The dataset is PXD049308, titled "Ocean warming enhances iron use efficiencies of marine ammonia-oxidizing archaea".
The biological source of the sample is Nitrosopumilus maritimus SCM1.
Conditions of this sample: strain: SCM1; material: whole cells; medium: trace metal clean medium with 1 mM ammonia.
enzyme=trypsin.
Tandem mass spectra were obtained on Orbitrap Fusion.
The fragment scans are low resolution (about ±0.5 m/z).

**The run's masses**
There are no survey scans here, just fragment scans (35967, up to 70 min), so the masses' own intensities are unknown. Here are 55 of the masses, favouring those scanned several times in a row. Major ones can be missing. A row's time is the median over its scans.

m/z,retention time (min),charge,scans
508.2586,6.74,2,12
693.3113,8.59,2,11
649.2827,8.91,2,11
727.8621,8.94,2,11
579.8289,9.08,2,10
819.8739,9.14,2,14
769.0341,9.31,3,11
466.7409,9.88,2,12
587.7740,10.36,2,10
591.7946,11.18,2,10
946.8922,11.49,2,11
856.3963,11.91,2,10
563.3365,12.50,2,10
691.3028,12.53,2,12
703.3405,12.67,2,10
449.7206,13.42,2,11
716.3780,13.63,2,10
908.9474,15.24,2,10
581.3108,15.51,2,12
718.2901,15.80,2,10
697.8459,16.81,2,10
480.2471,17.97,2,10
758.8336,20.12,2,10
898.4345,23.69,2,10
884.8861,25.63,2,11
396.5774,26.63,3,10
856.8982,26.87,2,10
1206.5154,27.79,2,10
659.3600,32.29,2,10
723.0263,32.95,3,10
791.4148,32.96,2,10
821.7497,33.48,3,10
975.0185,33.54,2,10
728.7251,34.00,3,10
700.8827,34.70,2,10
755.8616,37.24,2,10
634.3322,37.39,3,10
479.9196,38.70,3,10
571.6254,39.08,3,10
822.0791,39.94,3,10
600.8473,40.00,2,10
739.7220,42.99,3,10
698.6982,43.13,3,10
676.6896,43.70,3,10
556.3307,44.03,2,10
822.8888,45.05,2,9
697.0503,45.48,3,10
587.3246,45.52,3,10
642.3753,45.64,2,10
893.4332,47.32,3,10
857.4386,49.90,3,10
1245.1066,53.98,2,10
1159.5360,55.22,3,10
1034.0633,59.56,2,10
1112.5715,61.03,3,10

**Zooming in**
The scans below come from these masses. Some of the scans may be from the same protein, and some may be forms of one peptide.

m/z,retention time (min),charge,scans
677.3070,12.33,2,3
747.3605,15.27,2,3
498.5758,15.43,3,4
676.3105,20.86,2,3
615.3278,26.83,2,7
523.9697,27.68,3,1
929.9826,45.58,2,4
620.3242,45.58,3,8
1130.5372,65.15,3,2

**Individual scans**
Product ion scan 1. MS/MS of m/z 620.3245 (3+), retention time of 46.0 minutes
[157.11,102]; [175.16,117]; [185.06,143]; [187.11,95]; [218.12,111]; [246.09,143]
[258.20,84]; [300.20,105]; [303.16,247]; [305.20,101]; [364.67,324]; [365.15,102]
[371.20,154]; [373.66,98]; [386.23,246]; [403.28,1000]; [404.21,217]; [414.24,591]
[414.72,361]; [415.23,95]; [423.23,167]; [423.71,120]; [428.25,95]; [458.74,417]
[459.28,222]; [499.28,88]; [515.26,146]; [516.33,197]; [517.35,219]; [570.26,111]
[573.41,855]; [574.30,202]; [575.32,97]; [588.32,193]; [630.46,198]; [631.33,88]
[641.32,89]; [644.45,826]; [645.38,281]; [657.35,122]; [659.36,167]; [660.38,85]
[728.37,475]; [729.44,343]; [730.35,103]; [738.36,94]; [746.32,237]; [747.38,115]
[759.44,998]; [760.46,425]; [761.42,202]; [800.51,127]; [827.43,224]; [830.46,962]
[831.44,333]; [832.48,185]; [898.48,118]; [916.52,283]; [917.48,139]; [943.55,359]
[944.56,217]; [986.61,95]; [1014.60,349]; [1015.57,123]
Explained peaks: 175.16 y1 +R; 403.28 y3 +PM; 516.33 y4 +I; 573.41 y5 +G; 644.45 y6 +A; 759.44 y7 +D; 830.46 y8 +A; 943.55 y9 +L; 1014.60 y10 +A; 303.16 b3 +C[Carbamidomethyl]AA; 517.35 b5 +LT; 588.32 b6 +A; 659.36 b7 +A; 746.32 b8 +S; 423.23 b9 2+ +V; 916.52 b10 +A; 458.74 b10 2+; 515.26 b11 2+ +L; 157.11 y1-H2O; 386.23 y3-NH3; 641.32 b7-H2O; 728.37 b8-H2O; 827.43 b9-H2O; 414.24 b9-H2O 2+; 898.48 b10-H2O; 404.21 y3 M+1; 574.30 y5 M+1; 645.38 y6 M+1; 660.38 b7 M+1; 747.38 b8 M+1; 760.46 y7 M+1; 831.44 y8 M+1; 917.48 b10 M+1; 944.56 y9 M+1; 1015.57 y10 M+1
Leading candidate: C[Carbamidomethyl]AALTAASVALADAGIPMR (firm)
From: Exosome complex component Rrp41 (rrp41, A9A5C9)

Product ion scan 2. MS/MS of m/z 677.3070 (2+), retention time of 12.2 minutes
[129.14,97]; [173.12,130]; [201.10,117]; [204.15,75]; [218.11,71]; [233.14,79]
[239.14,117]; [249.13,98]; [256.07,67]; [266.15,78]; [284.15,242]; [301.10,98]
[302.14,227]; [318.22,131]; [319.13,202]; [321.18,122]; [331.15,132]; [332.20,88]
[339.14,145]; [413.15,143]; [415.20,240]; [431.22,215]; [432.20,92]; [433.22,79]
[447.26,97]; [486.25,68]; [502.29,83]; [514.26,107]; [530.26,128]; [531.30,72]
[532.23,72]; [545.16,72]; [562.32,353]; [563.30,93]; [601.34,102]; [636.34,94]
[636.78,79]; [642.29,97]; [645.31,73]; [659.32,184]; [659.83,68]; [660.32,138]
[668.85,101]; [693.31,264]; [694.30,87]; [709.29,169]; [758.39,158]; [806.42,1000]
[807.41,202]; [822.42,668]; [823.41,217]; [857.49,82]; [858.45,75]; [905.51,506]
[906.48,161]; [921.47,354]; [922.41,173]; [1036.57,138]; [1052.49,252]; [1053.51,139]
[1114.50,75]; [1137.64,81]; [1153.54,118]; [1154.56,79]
Explained peaks: 204.15 y2 +GK; 318.22 y3 +N; 447.26 y4 +E; 562.32 y5 +D; 709.29 y6 +M[Oxidation]; 822.42 y7 +L; 921.47 y8 +V; 1052.49 y9 +M; 1153.54 y10 +T; 201.10 b2 +EA; 302.14 b3 +T; 433.22 b4 +M; 532.23 b5 +V; 645.31 b6 +L; 1036.57 b9 +M[Oxidation]DE; 129.14 y1-H2O; 545.16 y5-NH3; 284.15 b3-H2O; 415.20 b4-H2O; 514.26 b5-H2O; 173.12 a2; 563.30 y5 M+1; 823.41 y7 M+1; 922.41 y8 M+1; 1053.51 y9 M+1; 1154.56 y10 M+1
Leading candidate: EATMVLM[Oxidation]DENGK (good)
From: Exosome complex component Rrp41 (rrp41, A9A5C9)

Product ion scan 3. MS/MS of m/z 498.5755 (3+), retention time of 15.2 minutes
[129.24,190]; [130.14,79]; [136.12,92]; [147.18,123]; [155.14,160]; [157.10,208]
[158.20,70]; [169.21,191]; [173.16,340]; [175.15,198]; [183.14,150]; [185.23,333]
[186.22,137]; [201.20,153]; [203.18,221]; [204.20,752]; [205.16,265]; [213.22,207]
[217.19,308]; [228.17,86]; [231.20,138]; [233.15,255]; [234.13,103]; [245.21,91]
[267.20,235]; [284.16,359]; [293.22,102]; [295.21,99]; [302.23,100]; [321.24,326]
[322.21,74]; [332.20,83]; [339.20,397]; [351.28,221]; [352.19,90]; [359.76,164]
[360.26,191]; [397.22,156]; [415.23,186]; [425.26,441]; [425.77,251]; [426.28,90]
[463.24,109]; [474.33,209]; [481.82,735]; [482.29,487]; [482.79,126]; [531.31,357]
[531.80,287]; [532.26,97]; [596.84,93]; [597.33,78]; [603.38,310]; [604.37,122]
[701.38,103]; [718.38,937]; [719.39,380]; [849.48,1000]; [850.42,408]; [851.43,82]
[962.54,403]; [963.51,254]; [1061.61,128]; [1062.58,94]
Against scan 2, the neutral mass is about 140.11 Da heavier. Recurring here: scan 2's b2. Moved by the same mass: that scan's y6 to 849.48 (y7 here), y7 to 962.54 (y8 here), y8 to 1061.61 (y9 here).
Explained peaks: 175.15 y1 +R; 360.26 y3 +GK; 474.33 y4 +N; 603.38 y5 +E; 718.38 y6 +D; 359.76 y6 2+; 849.48 y7 +M; 425.26 y7 2+; 962.54 y8 +L; 481.82 y8 2+; 1061.61 y9 +V; 531.31 y9 2+; 201.20 b2 +EA; 701.38 y6-NH3; 183.14 b2-H2O; 415.23 b4-H2O; 173.16 a2; 284.16 y7 3+ or b3-H2O; 302.23 b3 or y5 2+; 604.37 y5 M+1; 719.39 y6 M+1; 850.42 y7 M+1; 963.51 y8 M+1; 1062.58 y9 M+1
Leading candidate: EATMVLMDENGKR (firm)
From: Exosome complex component Rrp41 (rrp41, A9A5C9)

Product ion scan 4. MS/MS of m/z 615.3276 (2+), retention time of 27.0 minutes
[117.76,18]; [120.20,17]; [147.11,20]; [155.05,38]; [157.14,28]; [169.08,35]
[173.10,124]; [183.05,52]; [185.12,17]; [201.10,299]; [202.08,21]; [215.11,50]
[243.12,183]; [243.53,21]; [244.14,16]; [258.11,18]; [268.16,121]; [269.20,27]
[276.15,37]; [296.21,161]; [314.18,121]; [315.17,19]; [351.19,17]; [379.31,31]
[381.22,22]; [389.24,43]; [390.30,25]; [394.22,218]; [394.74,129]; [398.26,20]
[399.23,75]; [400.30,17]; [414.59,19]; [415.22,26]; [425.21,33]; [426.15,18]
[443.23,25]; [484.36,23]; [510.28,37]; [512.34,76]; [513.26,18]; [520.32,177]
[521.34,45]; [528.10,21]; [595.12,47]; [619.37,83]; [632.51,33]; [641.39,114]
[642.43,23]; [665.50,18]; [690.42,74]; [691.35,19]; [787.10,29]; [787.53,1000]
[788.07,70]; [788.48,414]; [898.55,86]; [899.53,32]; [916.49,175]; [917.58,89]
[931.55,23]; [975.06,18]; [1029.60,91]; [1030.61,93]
Explained peaks: 147.11 y1 +K; 276.15 y2 +E; 389.24 y3 +L; 520.32 y4 +M; 619.37 y5 +V; 690.42 y6 +A; 787.53 y7 +P; 394.22 y7 2+; 916.49 y8 +E; 1029.60 y9 +L; 201.10 b2 +EA; 314.18 b3 +L; 443.23 b4 +E; 898.55 y8-H2O; 183.05 b2-H2O; 296.21 b3-H2O; 425.21 b4-H2O; 173.10 a2; 415.22 a4; 512.34 a5; 521.34 y4 M+1; 691.35 y6 M+1; 917.58 y8 M+1
Leading candidate: EALEPAVMLEK (firm)
From: Exosome complex component Rrp41 (rrp41, A9A5C9)

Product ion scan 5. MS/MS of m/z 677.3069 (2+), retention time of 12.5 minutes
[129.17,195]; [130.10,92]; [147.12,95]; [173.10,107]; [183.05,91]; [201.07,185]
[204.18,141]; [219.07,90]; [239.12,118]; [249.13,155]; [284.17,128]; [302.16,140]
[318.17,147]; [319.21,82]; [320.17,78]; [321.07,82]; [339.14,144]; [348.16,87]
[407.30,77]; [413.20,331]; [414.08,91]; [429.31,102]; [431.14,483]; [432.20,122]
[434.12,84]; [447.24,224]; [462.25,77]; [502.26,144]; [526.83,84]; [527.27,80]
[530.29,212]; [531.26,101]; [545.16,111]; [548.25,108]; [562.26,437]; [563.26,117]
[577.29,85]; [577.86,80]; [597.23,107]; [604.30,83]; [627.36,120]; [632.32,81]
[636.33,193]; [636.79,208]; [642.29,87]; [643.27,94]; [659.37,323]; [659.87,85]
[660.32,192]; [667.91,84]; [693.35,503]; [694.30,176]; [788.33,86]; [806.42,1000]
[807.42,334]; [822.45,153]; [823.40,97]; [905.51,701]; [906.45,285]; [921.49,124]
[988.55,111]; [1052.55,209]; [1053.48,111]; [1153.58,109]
Same precursor as scan 2 and at about the same time. A modification may sit on another residue here, which would move the fragments between the two sites. Recurring here: scan 2's b2, b3, y2, y3, y4, y5, y9 and y10.
Explained peaks: 147.12 y1 +K; 204.18 y2 +G; 318.17 y3 +N; 447.24 y4 +E; 562.26 y5 +D; 693.35 y6 +M; 806.42 y7 +L; 905.51 y8 +V; 1052.55 y9 +M[Oxidation]; 526.83 y9 2+; 1153.58 y10 +T; 577.29 y10 2+; 201.07 b2 +EA; 302.16 b3 +T; 548.25 b5 +M[Oxidation]V; 129.17 y1-H2O; 183.05 b2-H2O; 284.17 b3-H2O; 431.14 b4-H2O; 530.29 b5-H2O; 643.27 b6-H2O; 173.10 a2; 432.20 b4-H2O M+1; 531.26 b5-H2O M+1; 563.26 y5 M+1; 694.30 y6 M+1; 807.42 y7 M+1; 906.45 y8 M+1; 1053.48 y9 M+1
Leading candidate: EATM[Oxidation]VLMDENGK (firm)
From: Exosome complex component Rrp41 (rrp41, A9A5C9)

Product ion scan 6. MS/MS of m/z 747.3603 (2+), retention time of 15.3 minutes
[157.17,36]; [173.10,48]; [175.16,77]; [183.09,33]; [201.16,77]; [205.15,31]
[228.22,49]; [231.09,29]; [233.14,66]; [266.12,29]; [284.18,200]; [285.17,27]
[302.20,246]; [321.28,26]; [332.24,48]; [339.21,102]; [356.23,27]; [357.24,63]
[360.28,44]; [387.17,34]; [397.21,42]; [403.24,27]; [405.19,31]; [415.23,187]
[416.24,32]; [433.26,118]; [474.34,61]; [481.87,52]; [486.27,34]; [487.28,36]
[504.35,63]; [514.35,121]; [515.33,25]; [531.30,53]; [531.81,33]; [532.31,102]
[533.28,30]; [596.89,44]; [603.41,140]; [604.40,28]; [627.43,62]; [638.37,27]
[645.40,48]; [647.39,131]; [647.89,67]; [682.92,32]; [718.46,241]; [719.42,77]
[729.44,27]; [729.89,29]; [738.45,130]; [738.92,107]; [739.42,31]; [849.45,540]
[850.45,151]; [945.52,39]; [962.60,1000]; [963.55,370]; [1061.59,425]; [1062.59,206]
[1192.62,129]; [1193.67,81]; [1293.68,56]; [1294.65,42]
Same neutral mass as scan 3, in a different charge state and at about the same time. Recurring here: scan 3's y4, y5, y6, y7, y8, y8 2+, y9 and y9 2+.
Explained peaks: 175.16 y1 +R; 360.28 y3 +GK; 474.34 y4 +N; 603.41 y5 +E; 718.46 y6 +D; 849.45 y7 +M; 962.60 y8 +L; 481.87 y8 2+; 1061.59 y9 +V; 531.30 y9 2+; 1192.62 y10 +M; 596.89 y10 2+; 1293.68 y11 +T; 647.39 y11 2+; 682.92 y12 2+ +A; 201.16 b2 +EA; 302.20 b3 +T; 433.26 b4 +M; 532.31 b5 +V; 645.40 b6 +L; 157.17 y1-H2O; 945.52 y8-NH3; 183.09 b2-H2O; 284.18 b3-H2O; 415.23 b4-H2O; 514.35 b5-H2O; 627.43 b6-H2O; 173.10 a2; 405.19 a4; 504.35 a5; 738.45 precursor-H2O 2+; 416.24 b4-H2O M+1; 515.33 b5-H2O M+1; 533.28 b5 M+1; 604.40 y5 M+1; 719.42 y6 M+1; 850.45 y7 M+1; 963.55 y8 M+1; 1062.59 y9 M+1; 1193.67 y10 M+1; 1294.65 y11 M+1
Leading candidate: EATMVLMDENGKR (firm)
From: Exosome complex component Rrp41 (rrp41, A9A5C9)

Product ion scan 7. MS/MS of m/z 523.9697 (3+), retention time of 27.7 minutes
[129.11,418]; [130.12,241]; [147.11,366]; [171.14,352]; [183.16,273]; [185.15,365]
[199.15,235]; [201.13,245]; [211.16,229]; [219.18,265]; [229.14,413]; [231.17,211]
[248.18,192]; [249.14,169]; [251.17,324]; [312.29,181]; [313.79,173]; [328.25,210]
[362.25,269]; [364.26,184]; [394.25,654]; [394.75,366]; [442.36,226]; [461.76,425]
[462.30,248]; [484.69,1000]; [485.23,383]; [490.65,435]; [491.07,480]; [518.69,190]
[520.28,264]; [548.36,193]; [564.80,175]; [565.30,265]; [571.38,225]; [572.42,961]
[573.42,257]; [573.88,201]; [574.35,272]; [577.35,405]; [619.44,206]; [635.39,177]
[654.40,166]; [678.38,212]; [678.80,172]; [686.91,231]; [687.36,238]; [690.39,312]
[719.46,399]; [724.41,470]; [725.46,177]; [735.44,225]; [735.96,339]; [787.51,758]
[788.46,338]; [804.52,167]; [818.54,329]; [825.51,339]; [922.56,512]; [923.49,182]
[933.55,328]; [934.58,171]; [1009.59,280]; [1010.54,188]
Relative to scan 4, the neutral mass is about 340.25 Da heavier. The peaks in common include that scan's y1, y4, y5, y6, y7 and y7 2+. Moved by the same mass: scan 4's b3 to 654.40 (b6 here).
Explained peaks: 147.11 y1 +K; 520.28 y4 +MLE; 619.44 y5 +V; 690.39 y6 +A; 787.51 y7 +P; 394.25 y7 2+; 735.96 y13 2+; 491.07 y13 3+; 171.14 b3 2+ +VIK; 654.40 b6 +EAL; 129.11 y1-H2O; 185.15 a2; 788.46 y7 M+1
Leading candidate: VIKEALEPAVMLEK (firm)
From: Exosome complex component Rrp41 (rrp41, A9A5C9)

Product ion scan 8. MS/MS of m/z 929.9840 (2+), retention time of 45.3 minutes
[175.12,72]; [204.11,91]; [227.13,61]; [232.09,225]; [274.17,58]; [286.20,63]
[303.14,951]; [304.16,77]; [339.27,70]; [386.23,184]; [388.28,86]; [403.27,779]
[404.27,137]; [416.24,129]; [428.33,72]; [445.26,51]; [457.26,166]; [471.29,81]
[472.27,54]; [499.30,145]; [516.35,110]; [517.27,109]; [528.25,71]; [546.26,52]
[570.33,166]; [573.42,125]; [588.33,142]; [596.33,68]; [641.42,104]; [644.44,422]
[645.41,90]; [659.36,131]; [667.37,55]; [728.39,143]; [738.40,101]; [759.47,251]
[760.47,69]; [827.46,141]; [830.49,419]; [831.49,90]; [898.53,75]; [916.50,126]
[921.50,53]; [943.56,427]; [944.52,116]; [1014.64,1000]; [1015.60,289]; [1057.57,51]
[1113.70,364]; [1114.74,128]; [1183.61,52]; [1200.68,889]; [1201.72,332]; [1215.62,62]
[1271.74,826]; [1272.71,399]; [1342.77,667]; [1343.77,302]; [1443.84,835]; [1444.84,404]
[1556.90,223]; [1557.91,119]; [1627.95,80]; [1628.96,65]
The same neutral mass as scan 1, in a different charge state. Shared peaks include scan 1's y3, y4, y5, y6, y7, y8, y9 and y10.
Explained peaks: 175.12 y1 +R; 403.27 y3 +PM; 516.35 y4 +I; 573.42 y5 +G; 644.44 y6 +A; 759.47 y7 +D; 830.49 y8 +A; 943.56 y9 +L; 1014.64 y10 +A; 1113.70 y11 +V; 1200.68 y12 +S; 1271.74 y13 +A; 1342.77 y14 +A; 1443.84 y15 +T; 1556.90 y16 +L; 1627.95 y17 +A; 232.09 b2 +C[Carbamidomethyl]A; 303.14 b3 +A; 416.24 b4 +L; 517.27 b5 +T; 588.33 b6 +A; 659.36 b7 +A; 916.50 b10 +SVA; 1215.62 b13 +LAD; 386.23 y3-NH3; 1183.61 y12-NH3; 286.20 b3-NH3; 570.33 b6-H2O; 641.42 b7-H2O; 728.39 b8-H2O; 827.46 b9-H2O; 898.53 b10-H2O; 204.11 a2; 388.28 a4; 499.30 b5-H2O or y4-NH3; 404.27 y3 M+1; 645.41 y6 M+1; 760.47 y7 M+1; 831.49 y8 M+1; 944.52 y9 M+1; 1015.60 y10 M+1; 1114.74 y11 M+1; 1201.72 y12 M+1; 1272.71 y13 M+1; 1444.84 y15 M+1; 1557.91 y16 M+1; 1628.96 y17 M+1
Leading candidate: C[Carbamidomethyl]AALTAASVALADAGIPMR (firm)
From: Exosome complex component Rrp41 (rrp41, A9A5C9)

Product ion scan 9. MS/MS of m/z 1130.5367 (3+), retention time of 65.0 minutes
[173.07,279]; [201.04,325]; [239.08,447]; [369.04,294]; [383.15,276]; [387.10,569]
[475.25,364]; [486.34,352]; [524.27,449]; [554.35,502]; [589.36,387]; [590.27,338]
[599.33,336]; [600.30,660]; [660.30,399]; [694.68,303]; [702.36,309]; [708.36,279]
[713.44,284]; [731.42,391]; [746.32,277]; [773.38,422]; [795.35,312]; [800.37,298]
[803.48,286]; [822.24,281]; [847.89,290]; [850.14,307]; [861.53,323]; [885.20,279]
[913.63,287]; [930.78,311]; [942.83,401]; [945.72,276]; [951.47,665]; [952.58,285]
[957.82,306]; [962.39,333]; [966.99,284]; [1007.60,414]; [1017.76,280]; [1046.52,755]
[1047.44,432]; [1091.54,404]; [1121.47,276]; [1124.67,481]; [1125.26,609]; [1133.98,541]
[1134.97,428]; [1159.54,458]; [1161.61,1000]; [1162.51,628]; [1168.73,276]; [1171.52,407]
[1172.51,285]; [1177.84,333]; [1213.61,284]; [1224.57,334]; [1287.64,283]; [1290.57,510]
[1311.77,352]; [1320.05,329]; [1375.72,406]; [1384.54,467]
Explained peaks: 600.30 y5; 731.42 y6 +M; 951.47 y8 +GY; 1161.61 y10 +PI; 387.10 b4; 486.34 b5 +V; 599.33 b6 +I; 713.44 y6-H2O; 1124.67 precursor-H2O 3+; 952.58 y8 M+1; 1162.51 y10 M+1
Leading candidate: VADTVILDVNNEEDQAGQADMPIGYMPNLEK (good)
From: Exosome complex component Rrp41 (rrp41, A9A5C9)

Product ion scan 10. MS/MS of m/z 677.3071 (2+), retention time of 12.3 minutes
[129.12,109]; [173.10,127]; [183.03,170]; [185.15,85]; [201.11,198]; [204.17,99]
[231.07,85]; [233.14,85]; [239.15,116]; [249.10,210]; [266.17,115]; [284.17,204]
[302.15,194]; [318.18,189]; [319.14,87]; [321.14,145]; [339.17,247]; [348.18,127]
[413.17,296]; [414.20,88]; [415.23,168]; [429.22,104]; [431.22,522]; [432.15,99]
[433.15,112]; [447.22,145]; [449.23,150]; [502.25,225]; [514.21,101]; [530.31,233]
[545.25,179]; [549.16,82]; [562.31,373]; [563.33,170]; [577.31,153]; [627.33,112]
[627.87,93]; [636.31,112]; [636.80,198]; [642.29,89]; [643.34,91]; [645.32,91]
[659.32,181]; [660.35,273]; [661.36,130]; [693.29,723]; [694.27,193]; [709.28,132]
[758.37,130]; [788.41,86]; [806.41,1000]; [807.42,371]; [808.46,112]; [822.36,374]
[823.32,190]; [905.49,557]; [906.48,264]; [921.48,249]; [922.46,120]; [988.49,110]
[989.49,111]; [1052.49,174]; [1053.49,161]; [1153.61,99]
The same precursor as scan 2 and at about the same time. A modification may sit on another residue here, which would move the fragments between the two sites. The peaks in common include that scan's b2, b3, y2, y3, y4, y5, y9 and y10.
Explained peaks: 204.17 y2 +GK; 318.18 y3 +N; 447.22 y4 +E; 562.31 y5 +D; 693.29 y6 +M; 806.41 y7 +L; 905.49 y8 +V; 1052.49 y9 +M[Oxidation]; 1153.61 y10 +T; 577.31 y10 2+; 201.11 b2 +EA; 302.15 b3 +T; 449.23 b4 +M[Oxidation]; 129.12 y1-H2O; 429.22 y4-H2O; 545.25 y5-NH3; 788.41 y7-H2O; 183.03 b2-H2O; 284.17 b3-H2O; 431.22 b4-H2O; 530.31 b5-H2O; 643.34 b6-H2O; 173.10 a2; 432.15 b4-H2O M+1; 563.33 y5 M+1; 694.27 y6 M+1; 807.42 y7 M+1; 906.48 y8 M+1
Leading candidate: EATM[Oxidation]VLMDENGK (firm)
From: Exosome complex component Rrp41 (rrp41, A9A5C9)

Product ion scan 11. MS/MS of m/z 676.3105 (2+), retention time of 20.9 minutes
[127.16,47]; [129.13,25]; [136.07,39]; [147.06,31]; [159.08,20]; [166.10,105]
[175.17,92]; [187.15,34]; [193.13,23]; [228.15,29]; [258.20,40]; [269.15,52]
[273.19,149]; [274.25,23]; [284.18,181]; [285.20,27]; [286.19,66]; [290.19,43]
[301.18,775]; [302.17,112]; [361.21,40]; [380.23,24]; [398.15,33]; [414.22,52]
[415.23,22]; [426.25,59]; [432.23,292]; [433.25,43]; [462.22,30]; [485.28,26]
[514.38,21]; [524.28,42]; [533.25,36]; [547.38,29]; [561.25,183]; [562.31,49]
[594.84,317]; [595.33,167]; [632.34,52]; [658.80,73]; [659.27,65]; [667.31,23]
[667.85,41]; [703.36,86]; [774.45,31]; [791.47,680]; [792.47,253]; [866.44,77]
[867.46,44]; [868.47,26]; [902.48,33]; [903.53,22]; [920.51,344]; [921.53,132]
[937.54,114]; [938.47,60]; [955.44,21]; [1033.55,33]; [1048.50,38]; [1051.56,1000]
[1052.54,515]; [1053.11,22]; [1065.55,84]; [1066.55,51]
Explained peaks: 175.17 y1 +R; 361.21 y3 +GE; 547.38 y5 +SV; 791.47 y7 +PF; 920.51 y8 +E; 1051.56 y9 +M; 594.84 y10 2+ +H; 301.18 b2 +YH; 432.23 b3 +M; 561.25 b4 +E; 1048.50 b9; 286.19 y2-H2O; 774.45 y7-NH3; 902.48 y8-H2O; 1033.55 y9-H2O; 284.18 b2-NH3; 414.22 b3-H2O; 273.19 a2; 533.25 a4; 667.31 precursor-H2O 2+; 433.25 b3 M+1; 562.31 b4 M+1; 792.47 y7 M+1; 921.53 y8 M+1; 1052.54 y9 M+1
Leading candidate: YHMEPFSVGER (firm)
From: Exosome complex component Rrp41 (rrp41, A9A5C9)

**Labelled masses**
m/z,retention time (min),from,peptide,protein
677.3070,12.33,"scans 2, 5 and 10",EATM[Oxidation]VLMDENGK,rrp41
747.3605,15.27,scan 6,EATMVLMDENGKR,rrp41
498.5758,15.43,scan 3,EATMVLMDENGKR,rrp41
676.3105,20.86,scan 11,YHMEPFSVGER,rrp41
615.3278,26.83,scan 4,EALEPAVMLEK,rrp41
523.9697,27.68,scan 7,VIKEALEPAVMLEK,rrp41
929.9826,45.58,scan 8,C[Carbamidomethyl]AALTAASVALADAGIPMR,rrp41
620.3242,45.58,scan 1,C[Carbamidomethyl]AALTAASVALADAGIPMR,rrp41
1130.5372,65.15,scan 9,VADTVILDVNNEEDQAGQADMPIGYMPNLEK,rrp41

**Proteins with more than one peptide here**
- Scans 1, 2, 3, 4, 5, 6, 7, 8, 9, 10 and 11: 7 peptides of Exosome complex component Rrp41 (rrp41, A9A5C9). These scans cover residues 5-17, 79-89, 104-117, 138-156 and 167-197 of its 244 residues.